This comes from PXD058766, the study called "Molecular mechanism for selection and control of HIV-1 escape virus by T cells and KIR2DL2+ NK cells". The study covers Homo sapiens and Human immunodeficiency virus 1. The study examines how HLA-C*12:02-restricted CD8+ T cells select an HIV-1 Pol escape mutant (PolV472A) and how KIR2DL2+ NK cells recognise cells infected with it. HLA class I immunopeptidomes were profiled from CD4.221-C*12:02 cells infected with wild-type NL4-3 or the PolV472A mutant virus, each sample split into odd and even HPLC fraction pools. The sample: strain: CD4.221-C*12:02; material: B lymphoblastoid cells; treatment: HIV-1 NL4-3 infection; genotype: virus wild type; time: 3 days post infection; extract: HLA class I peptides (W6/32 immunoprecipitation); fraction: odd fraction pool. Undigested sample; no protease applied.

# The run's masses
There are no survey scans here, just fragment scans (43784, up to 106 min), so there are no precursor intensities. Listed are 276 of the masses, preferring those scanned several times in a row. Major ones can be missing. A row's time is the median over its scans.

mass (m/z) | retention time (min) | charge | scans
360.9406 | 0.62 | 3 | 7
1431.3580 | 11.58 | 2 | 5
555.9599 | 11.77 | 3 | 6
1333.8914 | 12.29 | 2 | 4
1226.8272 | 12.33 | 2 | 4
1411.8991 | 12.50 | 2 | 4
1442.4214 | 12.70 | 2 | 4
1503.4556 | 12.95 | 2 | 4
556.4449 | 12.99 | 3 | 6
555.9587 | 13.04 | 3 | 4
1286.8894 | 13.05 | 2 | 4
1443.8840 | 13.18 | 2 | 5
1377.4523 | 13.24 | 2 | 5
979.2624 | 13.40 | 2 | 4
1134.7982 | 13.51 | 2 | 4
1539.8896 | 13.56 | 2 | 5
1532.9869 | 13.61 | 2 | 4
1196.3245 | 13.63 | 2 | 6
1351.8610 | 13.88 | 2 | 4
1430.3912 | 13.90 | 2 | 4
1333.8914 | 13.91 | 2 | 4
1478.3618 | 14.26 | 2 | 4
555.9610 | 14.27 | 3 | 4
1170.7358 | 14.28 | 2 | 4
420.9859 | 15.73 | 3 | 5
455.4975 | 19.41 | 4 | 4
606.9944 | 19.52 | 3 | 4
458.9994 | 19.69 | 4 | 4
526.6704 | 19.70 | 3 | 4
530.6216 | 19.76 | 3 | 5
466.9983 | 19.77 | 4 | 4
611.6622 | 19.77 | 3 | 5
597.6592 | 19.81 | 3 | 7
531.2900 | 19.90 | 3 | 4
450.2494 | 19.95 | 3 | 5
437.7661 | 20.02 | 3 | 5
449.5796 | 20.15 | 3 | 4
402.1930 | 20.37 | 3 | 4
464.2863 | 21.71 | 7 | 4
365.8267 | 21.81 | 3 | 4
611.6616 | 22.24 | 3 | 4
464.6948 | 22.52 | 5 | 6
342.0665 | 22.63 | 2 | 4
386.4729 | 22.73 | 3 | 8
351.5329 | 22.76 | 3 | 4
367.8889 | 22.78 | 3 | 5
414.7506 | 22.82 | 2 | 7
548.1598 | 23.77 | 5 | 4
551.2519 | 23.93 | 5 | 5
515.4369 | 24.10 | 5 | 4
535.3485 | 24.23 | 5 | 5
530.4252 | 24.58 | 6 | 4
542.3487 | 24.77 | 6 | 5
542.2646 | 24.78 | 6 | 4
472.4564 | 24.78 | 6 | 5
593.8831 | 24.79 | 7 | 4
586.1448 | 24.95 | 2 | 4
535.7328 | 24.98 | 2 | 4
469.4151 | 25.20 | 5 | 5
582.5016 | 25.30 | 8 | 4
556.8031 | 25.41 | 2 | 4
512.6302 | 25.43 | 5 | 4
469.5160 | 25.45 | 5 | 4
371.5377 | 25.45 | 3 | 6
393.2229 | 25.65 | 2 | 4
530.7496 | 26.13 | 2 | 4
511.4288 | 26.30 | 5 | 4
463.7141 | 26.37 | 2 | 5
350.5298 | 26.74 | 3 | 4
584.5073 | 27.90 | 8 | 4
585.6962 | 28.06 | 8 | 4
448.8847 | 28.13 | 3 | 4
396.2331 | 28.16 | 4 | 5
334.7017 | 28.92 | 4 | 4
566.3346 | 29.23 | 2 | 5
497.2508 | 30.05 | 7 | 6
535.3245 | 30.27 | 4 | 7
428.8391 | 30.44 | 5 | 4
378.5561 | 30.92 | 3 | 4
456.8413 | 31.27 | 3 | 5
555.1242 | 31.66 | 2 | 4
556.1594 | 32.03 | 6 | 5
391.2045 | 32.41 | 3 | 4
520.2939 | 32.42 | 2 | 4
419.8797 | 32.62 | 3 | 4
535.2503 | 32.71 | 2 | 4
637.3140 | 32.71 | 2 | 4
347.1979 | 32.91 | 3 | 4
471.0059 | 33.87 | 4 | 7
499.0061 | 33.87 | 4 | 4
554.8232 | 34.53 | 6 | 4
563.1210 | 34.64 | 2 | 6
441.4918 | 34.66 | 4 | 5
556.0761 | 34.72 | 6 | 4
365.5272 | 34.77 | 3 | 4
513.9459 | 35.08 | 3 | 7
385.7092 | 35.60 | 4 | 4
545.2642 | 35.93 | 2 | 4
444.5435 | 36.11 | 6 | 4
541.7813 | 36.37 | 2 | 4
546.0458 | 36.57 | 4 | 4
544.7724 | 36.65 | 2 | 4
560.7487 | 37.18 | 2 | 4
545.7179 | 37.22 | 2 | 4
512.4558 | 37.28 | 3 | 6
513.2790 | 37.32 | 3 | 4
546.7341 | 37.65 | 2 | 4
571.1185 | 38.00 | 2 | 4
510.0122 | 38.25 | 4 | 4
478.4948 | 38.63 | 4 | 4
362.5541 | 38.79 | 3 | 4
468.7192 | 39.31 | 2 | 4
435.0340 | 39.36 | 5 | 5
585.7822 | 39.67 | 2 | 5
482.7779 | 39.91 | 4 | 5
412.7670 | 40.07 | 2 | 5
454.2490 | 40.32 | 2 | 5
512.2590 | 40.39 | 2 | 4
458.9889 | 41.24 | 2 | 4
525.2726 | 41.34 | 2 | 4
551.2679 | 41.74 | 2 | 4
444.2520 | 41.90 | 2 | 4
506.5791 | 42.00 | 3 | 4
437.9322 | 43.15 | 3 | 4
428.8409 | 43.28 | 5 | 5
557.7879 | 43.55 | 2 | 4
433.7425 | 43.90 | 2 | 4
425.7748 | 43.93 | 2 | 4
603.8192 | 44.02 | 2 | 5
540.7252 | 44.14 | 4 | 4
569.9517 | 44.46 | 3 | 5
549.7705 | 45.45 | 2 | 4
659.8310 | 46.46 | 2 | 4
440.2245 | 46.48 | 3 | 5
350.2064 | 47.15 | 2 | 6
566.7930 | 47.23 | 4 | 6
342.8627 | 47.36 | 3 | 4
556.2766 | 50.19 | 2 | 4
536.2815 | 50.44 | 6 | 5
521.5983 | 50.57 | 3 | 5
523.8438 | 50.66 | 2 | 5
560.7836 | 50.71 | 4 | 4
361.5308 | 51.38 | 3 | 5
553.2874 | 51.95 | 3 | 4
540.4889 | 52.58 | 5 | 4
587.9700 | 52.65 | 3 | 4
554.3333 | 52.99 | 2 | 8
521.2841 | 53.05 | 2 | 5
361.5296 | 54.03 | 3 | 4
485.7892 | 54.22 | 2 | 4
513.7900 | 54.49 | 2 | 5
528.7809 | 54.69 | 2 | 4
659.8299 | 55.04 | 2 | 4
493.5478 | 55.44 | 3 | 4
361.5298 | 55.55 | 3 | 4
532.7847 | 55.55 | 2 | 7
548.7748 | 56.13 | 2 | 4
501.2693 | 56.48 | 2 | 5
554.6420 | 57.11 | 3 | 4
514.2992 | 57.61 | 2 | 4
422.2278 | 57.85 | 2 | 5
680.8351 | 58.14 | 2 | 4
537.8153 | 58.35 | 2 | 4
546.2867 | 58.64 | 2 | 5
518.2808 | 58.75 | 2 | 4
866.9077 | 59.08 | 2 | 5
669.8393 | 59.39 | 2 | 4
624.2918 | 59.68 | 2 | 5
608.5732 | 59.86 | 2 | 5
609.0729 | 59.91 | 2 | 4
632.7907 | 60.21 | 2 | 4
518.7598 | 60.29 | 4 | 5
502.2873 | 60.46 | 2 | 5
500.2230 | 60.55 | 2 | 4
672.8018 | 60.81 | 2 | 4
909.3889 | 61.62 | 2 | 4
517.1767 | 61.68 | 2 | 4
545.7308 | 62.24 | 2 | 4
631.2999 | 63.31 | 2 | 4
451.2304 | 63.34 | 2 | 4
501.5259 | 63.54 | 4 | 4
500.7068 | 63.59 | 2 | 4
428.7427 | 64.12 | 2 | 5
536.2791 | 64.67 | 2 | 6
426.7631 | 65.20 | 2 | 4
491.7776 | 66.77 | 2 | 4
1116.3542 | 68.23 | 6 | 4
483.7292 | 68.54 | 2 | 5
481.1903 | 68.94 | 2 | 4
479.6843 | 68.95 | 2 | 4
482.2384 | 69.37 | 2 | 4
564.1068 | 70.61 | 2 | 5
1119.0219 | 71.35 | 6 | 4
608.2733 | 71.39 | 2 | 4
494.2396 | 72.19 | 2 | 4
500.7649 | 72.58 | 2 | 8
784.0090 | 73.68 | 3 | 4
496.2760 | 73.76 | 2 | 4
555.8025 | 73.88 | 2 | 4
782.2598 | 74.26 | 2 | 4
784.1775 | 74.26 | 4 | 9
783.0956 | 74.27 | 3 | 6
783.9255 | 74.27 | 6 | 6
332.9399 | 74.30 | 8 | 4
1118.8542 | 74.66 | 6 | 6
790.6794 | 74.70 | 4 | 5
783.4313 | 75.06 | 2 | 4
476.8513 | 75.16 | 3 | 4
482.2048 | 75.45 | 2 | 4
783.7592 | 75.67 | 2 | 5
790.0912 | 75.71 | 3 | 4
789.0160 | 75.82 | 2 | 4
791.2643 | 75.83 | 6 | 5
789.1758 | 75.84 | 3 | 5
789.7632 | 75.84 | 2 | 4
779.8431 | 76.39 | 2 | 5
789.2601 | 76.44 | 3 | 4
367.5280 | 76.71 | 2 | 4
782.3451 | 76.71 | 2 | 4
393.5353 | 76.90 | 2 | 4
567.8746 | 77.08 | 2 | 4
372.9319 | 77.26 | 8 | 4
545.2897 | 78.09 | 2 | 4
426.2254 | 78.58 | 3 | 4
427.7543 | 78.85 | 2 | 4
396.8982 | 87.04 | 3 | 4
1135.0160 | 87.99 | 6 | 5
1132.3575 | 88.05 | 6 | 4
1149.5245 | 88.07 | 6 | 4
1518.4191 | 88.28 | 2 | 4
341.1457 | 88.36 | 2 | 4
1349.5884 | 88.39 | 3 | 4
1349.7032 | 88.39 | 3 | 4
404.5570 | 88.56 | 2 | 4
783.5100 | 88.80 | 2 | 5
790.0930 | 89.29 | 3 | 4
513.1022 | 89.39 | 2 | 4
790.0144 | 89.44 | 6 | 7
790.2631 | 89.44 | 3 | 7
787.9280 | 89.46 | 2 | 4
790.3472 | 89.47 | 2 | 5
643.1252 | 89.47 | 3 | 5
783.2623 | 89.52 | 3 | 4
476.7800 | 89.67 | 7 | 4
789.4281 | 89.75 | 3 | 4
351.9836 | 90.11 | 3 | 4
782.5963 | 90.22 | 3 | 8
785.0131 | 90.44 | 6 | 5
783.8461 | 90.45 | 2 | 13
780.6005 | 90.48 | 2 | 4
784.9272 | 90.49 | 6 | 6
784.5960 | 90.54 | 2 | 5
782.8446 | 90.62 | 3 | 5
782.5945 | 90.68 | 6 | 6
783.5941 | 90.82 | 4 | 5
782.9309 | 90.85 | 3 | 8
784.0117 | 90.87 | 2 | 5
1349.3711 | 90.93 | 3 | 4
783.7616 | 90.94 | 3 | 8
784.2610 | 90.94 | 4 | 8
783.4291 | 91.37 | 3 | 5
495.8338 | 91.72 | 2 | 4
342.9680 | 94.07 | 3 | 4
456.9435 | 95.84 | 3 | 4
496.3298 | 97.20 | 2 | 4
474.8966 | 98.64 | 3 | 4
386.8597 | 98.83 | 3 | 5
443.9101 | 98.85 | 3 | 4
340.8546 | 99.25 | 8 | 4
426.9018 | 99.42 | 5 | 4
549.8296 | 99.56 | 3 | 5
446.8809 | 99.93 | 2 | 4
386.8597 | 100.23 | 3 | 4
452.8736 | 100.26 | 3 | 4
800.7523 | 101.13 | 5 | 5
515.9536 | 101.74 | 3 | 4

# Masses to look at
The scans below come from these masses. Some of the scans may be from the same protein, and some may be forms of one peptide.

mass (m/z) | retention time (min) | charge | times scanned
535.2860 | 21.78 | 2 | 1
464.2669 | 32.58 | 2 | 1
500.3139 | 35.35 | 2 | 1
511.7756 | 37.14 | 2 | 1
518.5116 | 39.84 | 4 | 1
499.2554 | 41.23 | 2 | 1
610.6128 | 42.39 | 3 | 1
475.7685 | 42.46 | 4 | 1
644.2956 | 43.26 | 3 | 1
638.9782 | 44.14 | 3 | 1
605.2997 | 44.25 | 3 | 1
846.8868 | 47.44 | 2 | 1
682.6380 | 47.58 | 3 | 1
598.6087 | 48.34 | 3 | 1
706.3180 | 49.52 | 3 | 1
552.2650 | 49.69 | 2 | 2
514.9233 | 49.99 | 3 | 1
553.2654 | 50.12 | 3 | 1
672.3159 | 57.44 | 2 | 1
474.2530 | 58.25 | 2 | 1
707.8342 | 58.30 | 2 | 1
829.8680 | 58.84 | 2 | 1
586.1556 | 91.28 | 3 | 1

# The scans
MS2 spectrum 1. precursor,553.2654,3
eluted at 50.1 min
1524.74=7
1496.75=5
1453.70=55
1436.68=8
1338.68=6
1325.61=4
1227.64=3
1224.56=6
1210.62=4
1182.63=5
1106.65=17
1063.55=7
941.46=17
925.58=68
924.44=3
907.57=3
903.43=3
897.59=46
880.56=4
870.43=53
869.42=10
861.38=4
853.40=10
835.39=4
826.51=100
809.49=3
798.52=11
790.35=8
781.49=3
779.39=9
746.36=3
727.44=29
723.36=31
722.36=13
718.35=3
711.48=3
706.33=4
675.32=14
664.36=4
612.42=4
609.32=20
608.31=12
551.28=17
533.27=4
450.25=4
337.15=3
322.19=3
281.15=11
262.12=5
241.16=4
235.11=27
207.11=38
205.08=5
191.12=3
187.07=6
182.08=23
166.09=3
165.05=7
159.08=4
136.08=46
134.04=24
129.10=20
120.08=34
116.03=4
Peptide: KTSSFLDQRFQDAD, 99%
Source protein: Endothelin-converting enzyme 1 (ECE1, P42892)
Annotation: 134.04 y1; 205.08 y2; 551.28 b5; 664.36 b6; 779.39 b7; 1063.55 b9; 1210.62 b10; 1338.68 b11; 1453.70 b12; 1524.74 b13; 116.03 y1-18; 187.07 y2-18; 861.38 y7-18; 533.27 b5-18; 1436.68 b12-17; 718.35 b12-18^2; 1182.63 a10; 1496.75 a13; 120.08 immonium F

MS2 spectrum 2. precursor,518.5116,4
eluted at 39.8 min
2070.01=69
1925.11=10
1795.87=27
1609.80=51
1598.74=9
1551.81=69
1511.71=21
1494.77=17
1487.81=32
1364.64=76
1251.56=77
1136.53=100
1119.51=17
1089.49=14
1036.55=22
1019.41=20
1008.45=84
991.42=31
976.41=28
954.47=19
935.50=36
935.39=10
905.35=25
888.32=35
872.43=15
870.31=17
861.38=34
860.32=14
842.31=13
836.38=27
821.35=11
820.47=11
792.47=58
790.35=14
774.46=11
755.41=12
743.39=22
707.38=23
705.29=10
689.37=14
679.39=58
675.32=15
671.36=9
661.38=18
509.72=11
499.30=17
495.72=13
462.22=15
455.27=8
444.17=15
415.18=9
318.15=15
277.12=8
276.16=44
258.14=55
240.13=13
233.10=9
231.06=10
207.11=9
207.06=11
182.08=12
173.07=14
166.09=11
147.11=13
Peptide: RKTSSFLDQRFQDADEK, 99%
Source protein: Endothelin-converting enzyme 1 (ECE1, P42892)
Annotation: 147.11 y1; 276.16 y2; 462.22 y4; 1136.53 y9; 1251.56 y10; 1364.64 y11; 1511.71 y12; 1598.74 y13; 707.38 b6; 820.47 b7; 935.50 b8; 1494.77 b12; 1609.80 b13; 1795.87 b15; 258.14 y2-18; 1119.51 y9-17; 455.27 b4-18; 689.37 b6-18; 679.39 a6; 792.47 a7

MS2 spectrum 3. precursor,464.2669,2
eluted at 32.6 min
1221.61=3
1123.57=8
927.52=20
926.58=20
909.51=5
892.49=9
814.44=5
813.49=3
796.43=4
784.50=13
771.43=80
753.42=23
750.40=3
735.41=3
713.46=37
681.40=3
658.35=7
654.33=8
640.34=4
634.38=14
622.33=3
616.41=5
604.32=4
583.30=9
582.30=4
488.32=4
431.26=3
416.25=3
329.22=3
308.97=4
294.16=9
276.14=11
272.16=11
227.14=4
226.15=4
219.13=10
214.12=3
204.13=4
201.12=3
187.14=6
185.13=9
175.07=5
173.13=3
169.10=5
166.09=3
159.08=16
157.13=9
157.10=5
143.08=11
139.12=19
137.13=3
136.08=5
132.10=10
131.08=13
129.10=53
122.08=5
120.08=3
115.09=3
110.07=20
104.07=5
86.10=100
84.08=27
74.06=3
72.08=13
Peptide: GVHSKISSL, 95%
Source protein: E3 ubiquitin-protein ligase TRIM22 (TRIM22, Q8IYM9)
Annotation: 132.10 y1; 219.13 y2; 634.38 y6; 771.43 y7; 157.10 b2; 294.16 b3; 796.43 b8; 201.12 y2-18; 753.42 y7-18; 276.14 b3-18; 129.10 a2; 927.52 prec; 175.07 internal-SS; 329.22 internal-SKI; 416.25 internal-SKIS; 72.08 immonium V; 84.08 immonium K-17; 86.10 immonium L/I; 110.07 immonium H

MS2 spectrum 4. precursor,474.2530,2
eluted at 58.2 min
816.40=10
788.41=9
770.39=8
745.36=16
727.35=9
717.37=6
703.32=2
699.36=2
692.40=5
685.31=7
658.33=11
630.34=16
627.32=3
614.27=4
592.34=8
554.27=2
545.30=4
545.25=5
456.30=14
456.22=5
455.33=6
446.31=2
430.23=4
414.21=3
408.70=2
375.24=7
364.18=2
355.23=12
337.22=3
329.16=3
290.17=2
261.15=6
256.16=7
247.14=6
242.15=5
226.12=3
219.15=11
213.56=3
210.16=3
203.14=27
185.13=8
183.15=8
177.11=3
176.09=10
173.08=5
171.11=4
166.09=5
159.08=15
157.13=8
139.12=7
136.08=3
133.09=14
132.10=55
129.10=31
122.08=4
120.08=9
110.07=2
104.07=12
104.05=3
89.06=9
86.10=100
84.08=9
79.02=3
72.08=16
Peptide: AARDMLSAL, 99%
Source protein: Carbohydrate sulfotransferase 2 (CHST2, Q9Y4C5)
Annotation: 132.10 y1; 203.14 y2; 290.17 y3; 414.21 b4; 545.25 b5; 658.33 b6; 745.36 b7; 816.40 b8; 408.70 b8^2; 185.13 y2-18; 727.35 b7-18; 364.18 b7-18^2; 630.34 a6; 717.37 a7; 788.41 a8; 159.08 internal-SA; 86.10 immonium L/I; 104.05 immonium M

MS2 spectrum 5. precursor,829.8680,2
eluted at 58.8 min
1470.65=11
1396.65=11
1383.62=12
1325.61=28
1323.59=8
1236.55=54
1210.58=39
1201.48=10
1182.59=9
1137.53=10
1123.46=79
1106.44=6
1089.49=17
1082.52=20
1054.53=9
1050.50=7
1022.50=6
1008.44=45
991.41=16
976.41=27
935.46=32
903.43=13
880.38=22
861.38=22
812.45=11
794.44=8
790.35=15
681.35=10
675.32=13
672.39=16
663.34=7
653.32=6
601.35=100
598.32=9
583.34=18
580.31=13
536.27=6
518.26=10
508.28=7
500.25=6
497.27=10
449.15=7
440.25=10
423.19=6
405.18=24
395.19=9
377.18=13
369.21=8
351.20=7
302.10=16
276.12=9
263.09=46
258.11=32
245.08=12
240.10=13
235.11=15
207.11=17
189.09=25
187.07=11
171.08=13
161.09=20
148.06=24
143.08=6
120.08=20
Peptide: TSSFLDQRFQDADE, 99%
Source protein: Endothelin-converting enzyme 1 (ECE1, P42892)
Annotation: 148.06 y1; 263.09 y2; 449.15 y4; 880.38 y7; 1008.44 y8; 1123.46 y9; 1236.55 y10; 1383.62 y11; 1470.65 y12; 189.09 b2; 276.12 b3; 423.19 b4; 536.27 b5; 935.46 b8; 1082.52 b9; 1210.58 b10; 1325.61 b11; 1396.65 b12; 245.08 y2-18; 991.41 y8-17; 1106.44 y9-17; 171.08 b2-18; 258.11 b3-18; 405.18 b4-18; 518.26 b5-18; 161.09 a2; 395.19 a4; 508.28 a5; 1054.53 a9; 1182.59 a10; 187.07 internal-DA; 207.11 internal-SF-28; 235.11 internal-SF; 302.10 internal-DAD; 120.08 immonium F

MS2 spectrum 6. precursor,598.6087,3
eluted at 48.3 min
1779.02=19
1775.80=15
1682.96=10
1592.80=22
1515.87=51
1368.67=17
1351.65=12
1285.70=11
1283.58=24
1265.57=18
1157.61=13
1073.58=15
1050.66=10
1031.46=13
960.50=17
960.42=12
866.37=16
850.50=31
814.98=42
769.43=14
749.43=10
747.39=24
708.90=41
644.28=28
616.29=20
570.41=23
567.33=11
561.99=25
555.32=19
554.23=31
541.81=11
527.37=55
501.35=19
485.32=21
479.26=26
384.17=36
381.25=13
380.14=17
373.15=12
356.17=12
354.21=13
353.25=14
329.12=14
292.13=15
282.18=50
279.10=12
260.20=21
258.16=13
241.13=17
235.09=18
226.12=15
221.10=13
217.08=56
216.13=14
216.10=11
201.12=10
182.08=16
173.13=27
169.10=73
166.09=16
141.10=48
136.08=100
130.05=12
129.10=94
Peptide: SGAFHNKYYQSIYDT, 60%
Source protein: Nicastrin (NCSTN, Q92542), if the peptide is right
Annotation: 235.09 y2; 216.10 b3; 1283.58 b11; 217.08 y2-18; 380.14 y3-18; 1265.57 b11-18; 136.08 immonium Y

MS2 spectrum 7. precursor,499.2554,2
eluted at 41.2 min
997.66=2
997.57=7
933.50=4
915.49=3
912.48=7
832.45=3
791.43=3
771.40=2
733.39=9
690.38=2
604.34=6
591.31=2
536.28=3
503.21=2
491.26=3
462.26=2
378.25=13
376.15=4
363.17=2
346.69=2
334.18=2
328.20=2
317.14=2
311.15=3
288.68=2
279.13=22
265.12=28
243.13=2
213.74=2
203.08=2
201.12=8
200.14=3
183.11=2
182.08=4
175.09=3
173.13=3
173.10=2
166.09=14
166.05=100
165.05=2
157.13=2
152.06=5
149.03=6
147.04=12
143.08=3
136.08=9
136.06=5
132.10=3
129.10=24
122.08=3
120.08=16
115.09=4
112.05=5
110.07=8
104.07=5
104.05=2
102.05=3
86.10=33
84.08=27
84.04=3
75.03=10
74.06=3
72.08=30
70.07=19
Peptide: AAKGYIEVM[Oxidation], 99%
Source protein: Protein phosphatase 1 regulatory subunit 12C (PPP1R12C, Q9BZL4)
Annotation: 166.05 y1; 265.12 y2; 143.08 b2; 328.20 b4; 491.26 b5; 604.34 b6; 733.39 b7; 832.45 b8; 201.12 y2-64; 376.15 y3-18; 791.43 y7-64; 115.09 a2; 200.14 internal-AK; 243.13 internal-IE; 334.18 internal-GYI; 72.08 immonium V; 84.04 immonium E-18; 84.08 immonium K-17; 86.10 immonium L/I; 102.05 immonium E; 104.05 immonium M; 136.08 immonium Y

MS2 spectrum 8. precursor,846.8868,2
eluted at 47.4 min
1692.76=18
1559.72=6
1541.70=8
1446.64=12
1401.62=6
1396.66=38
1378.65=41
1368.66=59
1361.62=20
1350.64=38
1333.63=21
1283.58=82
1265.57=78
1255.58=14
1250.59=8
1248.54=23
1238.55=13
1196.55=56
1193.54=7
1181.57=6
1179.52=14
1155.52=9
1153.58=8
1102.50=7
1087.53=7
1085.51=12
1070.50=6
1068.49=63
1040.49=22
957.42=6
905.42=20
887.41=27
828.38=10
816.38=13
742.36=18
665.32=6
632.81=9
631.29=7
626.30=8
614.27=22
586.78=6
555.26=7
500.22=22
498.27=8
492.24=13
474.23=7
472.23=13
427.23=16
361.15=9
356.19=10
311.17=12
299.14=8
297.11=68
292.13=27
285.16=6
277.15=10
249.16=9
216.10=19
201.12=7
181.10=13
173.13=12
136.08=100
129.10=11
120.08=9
Peptide: SGAFHNKYYQSIYD, 99%
Source protein: Nicastrin (NCSTN, Q92542)
Annotation: 297.11 y2; 1193.54 y9; 216.10 b3; 500.22 b5; 614.27 b6; 742.36 b7; 905.42 b8; 1068.49 b9; 1196.55 b10; 1283.58 b11; 1396.66 b12; 1559.72 b13; 887.41 b8-18; 1179.52 b10-17; 1265.57 b11-18; 1378.65 b12-18; 1541.70 b13-18; 472.23 a5; 1040.49 a9; 1255.58 a11; 1368.66 a12; 1692.76 prec; 173.13 internal-SI-28; 201.12 internal-SI; 249.16 internal-IY-28; 277.15 internal-IY; 292.13 internal-YQ; 492.24 internal-YQSI; 120.08 immonium F; 136.08 immonium Y

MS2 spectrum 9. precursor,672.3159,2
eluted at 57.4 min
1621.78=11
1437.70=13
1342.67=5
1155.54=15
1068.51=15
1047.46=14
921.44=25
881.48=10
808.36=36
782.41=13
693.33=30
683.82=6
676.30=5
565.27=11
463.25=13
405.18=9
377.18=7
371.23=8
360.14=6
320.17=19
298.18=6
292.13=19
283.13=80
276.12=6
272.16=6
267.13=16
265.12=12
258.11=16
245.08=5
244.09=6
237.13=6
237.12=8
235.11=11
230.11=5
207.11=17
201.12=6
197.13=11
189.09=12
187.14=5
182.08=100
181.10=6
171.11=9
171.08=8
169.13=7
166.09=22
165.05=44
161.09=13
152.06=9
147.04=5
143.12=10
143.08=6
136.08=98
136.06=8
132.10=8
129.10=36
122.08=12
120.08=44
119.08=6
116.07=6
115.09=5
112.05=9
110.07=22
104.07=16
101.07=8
Relative to scan 5, this peptide measures about 315.10 Da lighter. The peaks in common include scan 5's b2 and b3. Moved by the same mass: that scan's y7 to 565.27 (y4 here), y8 to 693.33 (y5 here), y9 to 808.36 (y6 here), y10 to 921.44 (y7 here), y11 to 1068.51 (y8 here).
Peptide: TSSFLDQRFQD, 99%
Source protein: Endothelin-converting enzyme 1 (ECE1, P42892)
Annotation: 565.27 y4; 693.33 y5; 808.36 y6; 921.44 y7; 1068.51 y8; 1155.54 y9; 189.09 b2; 276.12 b3; 244.09 y2-18; 245.08 y2-17; 676.30 y5-17; 171.08 b2-18; 258.11 b3-18; 405.18 b4-18; 161.09 a2; 101.07 immonium Q; 120.08 immonium F

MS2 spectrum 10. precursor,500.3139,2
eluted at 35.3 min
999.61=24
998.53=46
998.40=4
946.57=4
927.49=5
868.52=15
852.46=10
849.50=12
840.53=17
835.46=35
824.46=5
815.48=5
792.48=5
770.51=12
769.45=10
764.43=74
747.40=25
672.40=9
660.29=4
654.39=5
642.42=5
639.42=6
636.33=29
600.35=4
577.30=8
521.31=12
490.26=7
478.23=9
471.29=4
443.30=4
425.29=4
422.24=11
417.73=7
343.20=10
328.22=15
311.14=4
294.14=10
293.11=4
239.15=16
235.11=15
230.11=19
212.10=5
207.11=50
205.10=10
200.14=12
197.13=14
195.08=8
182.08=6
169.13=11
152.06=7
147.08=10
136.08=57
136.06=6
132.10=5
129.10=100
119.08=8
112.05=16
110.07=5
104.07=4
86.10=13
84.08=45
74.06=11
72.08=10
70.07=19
Peptide: TQKSKVPVL, 99%
Source protein: Protein ELYS (AHCTF1, Q8WYP5)
Annotation: 132.10 y1; 328.22 y3; 642.42 y6; 770.51 y7; 230.11 b2; 672.40 b6; 769.45 b7; 868.52 b8; 212.10 b2-18; 654.39 b6-18; 74.06 a1; 840.53 a8; 999.61 prec; 70.07 immonium P; 72.08 immonium V; 84.08 immonium K-17; 86.10 immonium L/I
Likely co-fragmented peptide: YAKDVKFGA/2 at m/z 499.77, with 147.08 y2; 235.11 b2; 294.14 y3; 422.24 y4; 478.23 b4; 521.31 y5; 577.30 b5; 636.33 y6; 764.43 y7; 835.46 y8; 852.46 b7

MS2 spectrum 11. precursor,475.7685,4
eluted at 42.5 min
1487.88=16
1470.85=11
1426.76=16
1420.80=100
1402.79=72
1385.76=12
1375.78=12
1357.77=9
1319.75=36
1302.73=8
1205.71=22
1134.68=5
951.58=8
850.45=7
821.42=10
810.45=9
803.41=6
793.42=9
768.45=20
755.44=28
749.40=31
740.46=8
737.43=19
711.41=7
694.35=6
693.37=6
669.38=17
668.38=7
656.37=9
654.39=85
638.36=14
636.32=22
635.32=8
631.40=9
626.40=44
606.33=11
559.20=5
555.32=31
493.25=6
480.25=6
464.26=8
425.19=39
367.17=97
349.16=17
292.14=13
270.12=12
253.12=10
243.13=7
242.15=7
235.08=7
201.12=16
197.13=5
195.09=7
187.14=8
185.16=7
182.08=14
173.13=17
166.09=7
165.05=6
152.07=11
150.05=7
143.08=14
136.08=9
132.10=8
Peptide: KRAFKIKDFANTIPGHG, 90%
Source protein: Phosphatidate cytidylyltransferase 1 (CDS1, Q92903) (or a close relative)
Annotation: 270.12 y3; 367.17 y4; 480.25 y5; 631.40 b5; 1134.68 b9; 1205.71 b10; 1319.75 b11; 1420.80 b12; 195.09 y2-18; 349.16 y4-18; 1302.73 b11-17; 1402.79 b12-18; 292.14 internal-PGH
Likely co-fragmented peptide: AAVNHISQL/2 at m/z 476.76, with 132.10 y1; 143.08 b2; 242.15 b3; 493.25 b5; 606.33 b6; 693.37 b7; 810.45 y7; 821.42 b8

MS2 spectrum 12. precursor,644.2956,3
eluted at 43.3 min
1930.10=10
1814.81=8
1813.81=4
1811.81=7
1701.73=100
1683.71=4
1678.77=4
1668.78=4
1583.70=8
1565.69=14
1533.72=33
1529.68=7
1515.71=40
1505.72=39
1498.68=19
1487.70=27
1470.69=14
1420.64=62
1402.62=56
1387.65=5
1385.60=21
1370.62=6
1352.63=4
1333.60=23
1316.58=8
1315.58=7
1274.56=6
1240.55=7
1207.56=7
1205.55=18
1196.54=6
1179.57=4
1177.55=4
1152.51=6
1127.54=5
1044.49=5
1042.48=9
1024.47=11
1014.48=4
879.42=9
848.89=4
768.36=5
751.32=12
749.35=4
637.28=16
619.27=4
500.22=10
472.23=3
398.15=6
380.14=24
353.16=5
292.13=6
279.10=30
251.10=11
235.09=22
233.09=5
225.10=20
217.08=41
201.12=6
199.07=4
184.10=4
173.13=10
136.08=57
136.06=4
Peptide: HSGAFHNKYYQSIYDT, 99%
Source protein: Nicastrin (NCSTN, Q92542)
Annotation: 235.09 y2; 398.15 y3; 225.10 b2; 353.16 b4; 500.22 b5; 637.28 b6; 751.32 b7; 879.42 b8; 1042.48 b9; 1205.55 b10; 1333.60 b11; 1420.64 b12; 1533.72 b13; 848.89 b14^2; 1811.81 b15; 217.08 y2-18; 380.14 y3-18; 619.27 b6-18; 1024.47 b9-18; 1316.58 b11-17; 1402.62 b12-18; 1515.71 b13-18; 1678.77 b14-18; 472.23 a5; 1014.48 a9; 1177.55 a10; 1505.72 a13; 173.13 internal-SI-28; 201.12 internal-SI; 251.10 internal-YD-28; 279.10 internal-YD; 292.13 internal-YQ; 136.08 immonium Y

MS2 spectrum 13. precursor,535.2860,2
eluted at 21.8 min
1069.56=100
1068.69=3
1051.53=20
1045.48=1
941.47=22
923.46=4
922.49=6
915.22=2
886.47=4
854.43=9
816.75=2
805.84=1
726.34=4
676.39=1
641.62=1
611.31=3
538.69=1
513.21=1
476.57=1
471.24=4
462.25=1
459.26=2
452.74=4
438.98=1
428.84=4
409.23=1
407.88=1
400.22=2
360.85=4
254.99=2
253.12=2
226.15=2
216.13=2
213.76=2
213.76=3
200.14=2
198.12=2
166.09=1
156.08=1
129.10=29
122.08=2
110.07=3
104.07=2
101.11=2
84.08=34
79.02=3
Peptide: KSKDRTTSF, 99%
Source protein: Protein ELYS (AHCTF1, Q8WYP5)
Annotation: 166.09 y1; 253.12 y2; 611.31 y5; 726.34 y6; 854.43 y7; 941.47 y8; 471.24 y8^2; 216.13 b2; 459.26 b4; 409.23 b7^2; 452.74 b8^2; 923.46 y8-18; 198.12 b2-18; 400.22 b7-18^2; 886.47 b8-18; 101.11 a1; 1069.56 prec; 84.08 immonium K-17

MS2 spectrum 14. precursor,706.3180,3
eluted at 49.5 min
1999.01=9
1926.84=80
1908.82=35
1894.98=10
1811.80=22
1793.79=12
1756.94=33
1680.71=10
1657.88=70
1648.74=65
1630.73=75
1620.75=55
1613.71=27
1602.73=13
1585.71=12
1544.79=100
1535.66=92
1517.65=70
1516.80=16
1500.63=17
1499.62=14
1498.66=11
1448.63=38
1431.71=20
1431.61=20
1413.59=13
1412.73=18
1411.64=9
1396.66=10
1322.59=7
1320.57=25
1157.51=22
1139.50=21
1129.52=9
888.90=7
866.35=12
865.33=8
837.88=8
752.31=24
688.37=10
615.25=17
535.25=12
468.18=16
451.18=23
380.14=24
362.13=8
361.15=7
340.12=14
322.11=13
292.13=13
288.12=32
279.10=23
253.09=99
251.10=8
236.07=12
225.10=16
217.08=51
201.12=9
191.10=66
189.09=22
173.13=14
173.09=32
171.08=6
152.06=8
Peptide: DHSGAFHNKYYQSIYDTA, 99%
Source protein: Nicastrin (NCSTN, Q92542)
Annotation: 191.10 y2; 253.09 b2; 340.12 b3; 468.18 b5; 615.25 b6; 752.31 b7; 866.35 b8; 1157.51 b10; 1320.57 b11; 1448.63 b12; 1535.66 b13; 1648.74 b14; 1811.80 b15; 1926.84 b16; 173.09 y2-18; 288.12 y3-18; 451.18 y4-18; 322.11 b3-18; 1139.50 b10-18; 1431.61 b12-17; 1517.65 b13-18; 1630.73 b14-18; 1793.79 b15-18; 1908.82 b16-18; 225.10 a2; 1129.52 a10; 1620.75 a14; 173.13 internal-SI-28; 189.09 internal-DT-28; 201.12 internal-SI; 217.08 internal-DT; 251.10 internal-YD-28; 279.10 internal-YD; 292.13 internal-YQ; 362.13 internal-YDT-18; 380.14 internal-YDT

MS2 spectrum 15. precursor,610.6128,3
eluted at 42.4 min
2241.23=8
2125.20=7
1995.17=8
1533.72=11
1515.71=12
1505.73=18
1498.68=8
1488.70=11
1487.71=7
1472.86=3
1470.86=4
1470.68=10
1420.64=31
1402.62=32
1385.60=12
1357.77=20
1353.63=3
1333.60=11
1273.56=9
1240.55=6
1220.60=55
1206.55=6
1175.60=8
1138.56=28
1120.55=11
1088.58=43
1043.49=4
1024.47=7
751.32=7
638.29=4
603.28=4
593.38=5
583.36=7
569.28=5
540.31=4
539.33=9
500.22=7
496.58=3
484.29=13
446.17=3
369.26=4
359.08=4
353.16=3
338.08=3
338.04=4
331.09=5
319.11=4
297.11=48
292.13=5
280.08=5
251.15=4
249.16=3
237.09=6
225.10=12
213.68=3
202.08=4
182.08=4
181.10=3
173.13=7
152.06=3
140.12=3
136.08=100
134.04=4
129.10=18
Against scan 12, the neutral mass is about 101.05 Da lighter. The peaks in common include scan 12's b2, b4, b5, b7, b11, b12 and b13. Moved by the same mass: that scan's y2 to 134.04 (y1 here), y3 to 297.11 (y2 here).
Peptide: HSGAFHNKYYQSIYD, 99%
Source protein: Nicastrin (NCSTN, Q92542)
Annotation: 134.04 y1; 297.11 y2; 225.10 b2; 353.16 b4; 500.22 b5; 751.32 b7; 603.28 b10^2; 1333.60 b11; 1420.64 b12; 1533.72 b13; 1024.47 b9-18; 1402.62 b12-18; 1515.71 b13-18; 1505.73 a13; 136.08 immonium Y

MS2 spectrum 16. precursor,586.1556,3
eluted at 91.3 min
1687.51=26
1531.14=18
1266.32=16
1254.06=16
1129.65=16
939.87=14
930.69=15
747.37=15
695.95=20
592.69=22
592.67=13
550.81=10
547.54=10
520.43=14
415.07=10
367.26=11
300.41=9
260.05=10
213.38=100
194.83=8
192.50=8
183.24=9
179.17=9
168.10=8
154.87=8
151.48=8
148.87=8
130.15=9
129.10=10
Peptide: no peptide assigned

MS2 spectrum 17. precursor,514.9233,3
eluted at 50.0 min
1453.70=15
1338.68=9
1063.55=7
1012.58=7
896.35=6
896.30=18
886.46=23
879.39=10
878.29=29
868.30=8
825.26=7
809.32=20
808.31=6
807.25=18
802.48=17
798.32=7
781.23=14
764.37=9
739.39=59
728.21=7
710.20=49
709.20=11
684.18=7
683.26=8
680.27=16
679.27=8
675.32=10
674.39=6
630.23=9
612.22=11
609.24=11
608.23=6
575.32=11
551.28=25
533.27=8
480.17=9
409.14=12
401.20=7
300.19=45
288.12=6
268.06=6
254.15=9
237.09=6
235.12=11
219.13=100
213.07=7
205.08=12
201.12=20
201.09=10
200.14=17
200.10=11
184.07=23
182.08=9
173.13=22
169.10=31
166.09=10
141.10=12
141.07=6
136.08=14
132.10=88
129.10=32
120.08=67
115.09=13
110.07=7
Against scan 1, the neutral mass is about 115.03 Da lighter. The peaks in common include scan 1's b5, b9, b11 and b12.
Peptide: KTSSFLDQRFQDA, 90%
Source protein: Endothelin-converting enzyme 1 (ECE1, P42892)
Annotation: 205.08 y2; 764.37 y6; 879.39 y7; 551.28 b5; 1063.55 b9; 1338.68 b11; 1453.70 b12; 533.27 b5-18; 120.08 immonium F

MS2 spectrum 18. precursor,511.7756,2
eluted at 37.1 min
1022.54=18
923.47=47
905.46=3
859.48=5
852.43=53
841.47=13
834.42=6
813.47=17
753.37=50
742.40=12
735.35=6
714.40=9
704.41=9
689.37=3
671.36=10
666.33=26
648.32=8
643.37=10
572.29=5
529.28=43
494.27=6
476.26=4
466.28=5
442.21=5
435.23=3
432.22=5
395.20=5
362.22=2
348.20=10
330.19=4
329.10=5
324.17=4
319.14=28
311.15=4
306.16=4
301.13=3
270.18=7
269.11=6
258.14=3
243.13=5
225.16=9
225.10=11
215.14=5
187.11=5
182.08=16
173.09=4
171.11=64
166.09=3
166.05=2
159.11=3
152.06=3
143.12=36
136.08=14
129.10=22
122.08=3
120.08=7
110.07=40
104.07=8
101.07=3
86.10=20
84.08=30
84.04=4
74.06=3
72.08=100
Peptide: VAVSHPLHY, 99%
Source protein: Olfactory receptor 2V1 (OR2V1, Q8NHB1)
Annotation: 182.08 y1; 319.14 y2; 432.22 y3; 529.28 y4; 666.33 y5; 753.37 y6; 852.43 y7; 923.47 y8; 171.11 b2; 270.18 b3; 494.27 b5; 704.41 b7; 841.47 b8; 301.13 y2-18; 735.35 y6-18; 834.42 y7-18; 905.46 y8-18; 476.26 b5-18; 143.12 a2; 466.28 a5; 813.47 a8; 1022.54 prec; 159.11 internal-VS-28; 187.11 internal-VS; 225.10 internal-SH; 258.14 internal-AVS; 306.16 internal-VSH-18; 324.17 internal-VSH; 348.20 internal-HPL; 395.20 internal-AVSH; 435.23 internal-SHPL; 72.08 immonium V; 86.10 immonium L/I; 110.07 immonium H; 136.08 immonium Y

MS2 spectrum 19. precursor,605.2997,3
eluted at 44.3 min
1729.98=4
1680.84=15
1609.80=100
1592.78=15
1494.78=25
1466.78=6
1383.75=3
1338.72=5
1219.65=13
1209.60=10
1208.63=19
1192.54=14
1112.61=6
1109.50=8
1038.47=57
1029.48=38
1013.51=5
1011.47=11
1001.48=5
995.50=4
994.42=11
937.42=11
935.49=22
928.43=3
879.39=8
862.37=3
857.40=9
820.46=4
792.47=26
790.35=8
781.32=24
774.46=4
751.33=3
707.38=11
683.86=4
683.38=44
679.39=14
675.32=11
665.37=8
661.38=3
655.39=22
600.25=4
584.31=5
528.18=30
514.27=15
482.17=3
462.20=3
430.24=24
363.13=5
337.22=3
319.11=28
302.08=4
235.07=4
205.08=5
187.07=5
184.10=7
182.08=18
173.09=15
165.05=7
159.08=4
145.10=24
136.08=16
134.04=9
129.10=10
Relative to scan 1, the neutral mass is about 156.10 Da heavier. The peaks in common include that scan's y1 and y2. Moved by the same mass: scan 1's b5 to 707.38 (b6 here), b6 to 820.46 (b7 here), b7 to 935.49 (b8 here), b9 to 1219.65 (b10 here), b11 to 1494.78 (b12 here).
Peptide: RKTSSFLDQRFQDAD, 99%
Source protein: Endothelin-converting enzyme 1 (ECE1, P42892)
Annotation: 134.04 y1; 205.08 y2; 751.33 y6; 879.39 y7; 994.42 y8; 707.38 b6; 820.46 b7; 935.49 b8; 1219.65 b10; 683.86 b11^2; 1494.78 b12; 1609.80 b13; 1680.84 b14; 187.07 y2-18; 862.37 y7-17; 1592.78 b13-17; 679.39 a6; 792.47 a7; 1466.78 a12; 462.20 internal-FQDA

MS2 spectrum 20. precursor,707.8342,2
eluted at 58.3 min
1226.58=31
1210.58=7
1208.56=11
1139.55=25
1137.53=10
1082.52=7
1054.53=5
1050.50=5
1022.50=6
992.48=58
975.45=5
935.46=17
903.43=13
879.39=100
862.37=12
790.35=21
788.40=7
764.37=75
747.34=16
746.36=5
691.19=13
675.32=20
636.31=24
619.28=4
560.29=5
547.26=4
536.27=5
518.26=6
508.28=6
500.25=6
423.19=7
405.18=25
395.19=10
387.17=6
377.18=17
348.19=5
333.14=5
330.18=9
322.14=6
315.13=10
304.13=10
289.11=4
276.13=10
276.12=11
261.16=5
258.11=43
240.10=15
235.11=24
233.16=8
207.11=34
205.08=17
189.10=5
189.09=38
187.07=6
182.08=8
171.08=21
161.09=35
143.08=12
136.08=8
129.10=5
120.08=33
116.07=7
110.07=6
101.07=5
Against scan 9, this peptide measures about 71.04 Da heavier. Recurring here: that scan's b2 and b3. Moved by the same mass: scan 9's y4 to 636.31 (y5 here), y5 to 764.37 (y6 here), y6 to 879.39 (y7 here), y7 to 992.48 (y8 here), y8 to 1139.55 (y9 here).
Peptide: TSSFLDQRFQDA, 99%
Source protein: Endothelin-converting enzyme 1 (ECE1, P42892)
Annotation: 205.08 y2; 333.14 y3; 636.31 y5; 764.37 y6; 879.39 y7; 992.48 y8; 1139.55 y9; 1226.58 y10; 189.09 b2; 276.12 b3; 423.19 b4; 536.27 b5; 935.46 b8; 1082.52 b9; 1210.58 b10; 187.07 y2-18; 315.13 y3-18; 619.28 y5-17; 746.36 y6-18; 747.34 y6-17; 862.37 y7-17; 975.45 y8-17; 1208.56 y10-18; 171.08 b2-18; 258.11 b3-18; 405.18 b4-18; 518.26 b5-18; 161.09 a2; 395.19 a4; 508.28 a5; 1054.53 a9; 207.11 internal-SF-28; 233.16 internal-FL-28; 235.11 internal-SF; 261.16 internal-FL; 276.13 internal-FQ; 304.13 internal-SSF-18; 322.14 internal-SSF; 330.18 internal-SFL-18; 348.19 internal-SFL; 547.26 internal-DQRF; 560.29 internal-QRFQ; 101.07 immonium Q; 120.08 immonium F

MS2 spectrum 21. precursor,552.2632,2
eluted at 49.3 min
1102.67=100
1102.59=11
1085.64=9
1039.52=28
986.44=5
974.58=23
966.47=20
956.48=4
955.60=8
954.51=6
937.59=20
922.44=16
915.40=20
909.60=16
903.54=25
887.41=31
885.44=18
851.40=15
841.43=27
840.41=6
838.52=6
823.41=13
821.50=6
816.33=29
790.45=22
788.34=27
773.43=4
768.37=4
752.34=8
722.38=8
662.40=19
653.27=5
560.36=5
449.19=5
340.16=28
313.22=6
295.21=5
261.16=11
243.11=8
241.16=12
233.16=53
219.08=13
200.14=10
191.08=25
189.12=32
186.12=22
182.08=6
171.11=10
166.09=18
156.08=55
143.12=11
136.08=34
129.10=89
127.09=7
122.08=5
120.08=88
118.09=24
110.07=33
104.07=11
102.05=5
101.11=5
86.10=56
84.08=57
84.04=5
Peptide: M[Oxidation]AYDRYVAV, 95%
Source protein: Olfactory receptor 2V1 (OR2V1, Q8NHB1) (or a close relative)
Annotation: 118.09 y1; 189.12 y2; 722.38 y6; 885.44 y7; 956.48 y8; 219.08 b2; 653.27 b5; 816.33 b6; 915.40 b7; 986.44 b8; 171.11 y2-18; 752.34 b6-64; 851.40 b7-64; 922.44 b8-64; 191.08 a2; 788.34 a6; 887.41 a7; 136.08 immonium Y

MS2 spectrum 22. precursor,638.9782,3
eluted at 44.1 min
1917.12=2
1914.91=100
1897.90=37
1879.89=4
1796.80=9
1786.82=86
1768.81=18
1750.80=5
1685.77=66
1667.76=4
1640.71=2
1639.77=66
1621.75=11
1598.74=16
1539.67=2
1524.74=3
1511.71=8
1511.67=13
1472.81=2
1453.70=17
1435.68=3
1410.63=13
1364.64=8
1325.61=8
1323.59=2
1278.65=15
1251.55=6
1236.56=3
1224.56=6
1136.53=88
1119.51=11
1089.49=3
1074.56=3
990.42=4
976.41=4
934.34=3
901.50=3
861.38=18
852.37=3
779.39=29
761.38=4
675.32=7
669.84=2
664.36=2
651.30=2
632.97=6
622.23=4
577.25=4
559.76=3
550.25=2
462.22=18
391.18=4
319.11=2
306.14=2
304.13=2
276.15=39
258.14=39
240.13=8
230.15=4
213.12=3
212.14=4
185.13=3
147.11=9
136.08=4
Against scan 2, the neutral mass is about 156.10 Da lighter. Shared peaks include that scan's y1, y2, y4, y9, y10, y11, y12 and y13. Shifted by that mass: scan 2's b7 to 664.36 (b6 here), b8 to 779.39 (b7 here), b13 to 1453.70 (b12 here), b15 to 1639.77 (b14 here).
Peptide: KTSSFLDQRFQDADEK, 99%
Source protein: Endothelin-converting enzyme 1 (ECE1, P42892)
Annotation: 147.11 y1; 276.15 y2; 391.18 y3; 462.22 y4; 577.25 y5; 852.37 y7; 1136.53 y9; 1251.55 y10; 1364.64 y11; 1511.71 y12; 1598.74 y13; 1685.77 y14; 1786.82 y15; 230.15 b2; 664.36 b6; 779.39 b7; 669.84 b11^2; 1453.70 b12; 1524.74 b13; 1639.77 b14; 1768.81 b15; 258.14 y2-18; 1119.51 y9-17; 559.76 y9-18^2; 1667.76 y14-18; 212.14 b2-18; 213.12 b2-17; 761.38 b7-18; 1621.75 b14-18; 1750.80 b15-18; 632.97 prec-18^3; 1914.91 prec

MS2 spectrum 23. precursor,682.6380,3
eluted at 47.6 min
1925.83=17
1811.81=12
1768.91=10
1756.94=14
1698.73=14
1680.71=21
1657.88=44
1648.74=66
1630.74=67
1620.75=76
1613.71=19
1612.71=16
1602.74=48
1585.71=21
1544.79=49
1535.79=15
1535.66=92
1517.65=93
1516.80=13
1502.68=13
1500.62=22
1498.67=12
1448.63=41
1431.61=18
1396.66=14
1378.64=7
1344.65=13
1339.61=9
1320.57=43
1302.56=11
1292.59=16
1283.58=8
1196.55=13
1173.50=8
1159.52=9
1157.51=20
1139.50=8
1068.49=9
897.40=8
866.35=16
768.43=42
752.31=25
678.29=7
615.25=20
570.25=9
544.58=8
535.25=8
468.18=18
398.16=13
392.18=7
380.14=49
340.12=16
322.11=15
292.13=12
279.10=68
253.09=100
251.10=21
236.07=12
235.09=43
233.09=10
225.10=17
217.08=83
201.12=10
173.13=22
Against scan 14, the neutral mass is about 71.04 Da lighter. Shared peaks include that scan's b7, b8, b10, b11, b12, b13, b14 and b15.
Peptide: DHSGAFHNKYYQSIYDT, 99%
Source protein: Nicastrin (NCSTN, Q92542)
Annotation: 235.09 y2; 398.16 y3; 897.40 y15^2; 253.09 b2; 340.12 b3; 468.18 b5; 615.25 b6; 752.31 b7; 866.35 b8; 1157.51 b10; 1320.57 b11; 1448.63 b12; 1535.66 b13; 1648.74 b14; 1811.81 b15; 217.08 y2-18; 380.14 y3-18; 322.11 b3-18; 1139.50 b10-18; 570.25 b10-18^2; 1302.56 b11-18; 1431.61 b12-17; 1517.65 b13-18; 1630.74 b14-18; 225.10 a2; 1620.75 a14; 173.13 internal-SI-28; 201.12 internal-SI; 251.10 internal-YD-28; 279.10 internal-YD; 292.13 internal-YQ; 392.18 internal-IYD

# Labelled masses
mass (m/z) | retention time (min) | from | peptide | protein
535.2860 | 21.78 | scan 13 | KSKDRTTSF | AHCTF1
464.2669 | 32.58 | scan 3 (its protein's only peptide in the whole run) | GVHSKISSL | TRIM22 (rests on one peptide)
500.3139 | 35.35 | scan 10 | TQKSKVPVL | AHCTF1
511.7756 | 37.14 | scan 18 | VAVSHPLHY | OR2V1
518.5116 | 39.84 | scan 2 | RKTSSFLDQRFQDADEK | ECE1
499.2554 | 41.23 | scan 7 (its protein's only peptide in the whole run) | AAKGYIEVM[Oxidation] | PPP1R12C (rests on one peptide)
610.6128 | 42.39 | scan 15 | HSGAFHNKYYQSIYD | NCSTN
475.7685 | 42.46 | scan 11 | KRAFKIKDFANTIPGHG | CDS1 (or a close relative)
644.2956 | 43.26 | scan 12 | HSGAFHNKYYQSIYDT | NCSTN
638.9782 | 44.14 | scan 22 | KTSSFLDQRFQDADEK | ECE1
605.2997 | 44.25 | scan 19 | RKTSSFLDQRFQDAD | ECE1
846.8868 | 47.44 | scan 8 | SGAFHNKYYQSIYD | NCSTN
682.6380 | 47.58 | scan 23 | DHSGAFHNKYYQSIYDT | NCSTN
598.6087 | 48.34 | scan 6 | SGAFHNKYYQSIYDT (uncertain) | NCSTN, if the peptide is right
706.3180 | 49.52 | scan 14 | DHSGAFHNKYYQSIYDTA | NCSTN
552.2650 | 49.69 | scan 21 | M[Oxidation]AYDRYVAV | OR2V1 (or a close relative)
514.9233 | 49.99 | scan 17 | KTSSFLDQRFQDA | ECE1
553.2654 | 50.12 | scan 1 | KTSSFLDQRFQDAD | ECE1
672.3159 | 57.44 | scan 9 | TSSFLDQRFQD | ECE1
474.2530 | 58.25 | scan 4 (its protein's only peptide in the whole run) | AARDMLSAL | CHST2 (rests on one peptide)
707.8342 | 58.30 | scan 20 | TSSFLDQRFQDA | ECE1
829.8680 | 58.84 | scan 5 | TSSFLDQRFQDADE | ECE1
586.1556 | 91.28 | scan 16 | unlabelled | -

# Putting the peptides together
- Scans 1, 2, 5, 9, 17, 19, 20 and 22: 8 peptides of Endothelin-converting enzyme 1 (ECE1, P42892). These scans cover residues 400-416 of its 770 residues.
- Scans 8, 12, 14, 15 and 23: 5 peptides of Nicastrin (NCSTN, Q92542). These scans cover residues 443-460 of its 709 residues. Scan 6 may belong here too.
- Scans 10 and 13: 2 peptides of Protein ELYS (AHCTF1, Q8WYP5). These scans cover residues 1271-1279 and 1423-1431 of its 2266 residues.
- Scans 18 and 21: 2 peptides of Olfactory receptor 2V1 (OR2V1, Q8NHB1). These scans cover residues 119-133 of its 315 residues. 1 of the peptides could also come from a close relative.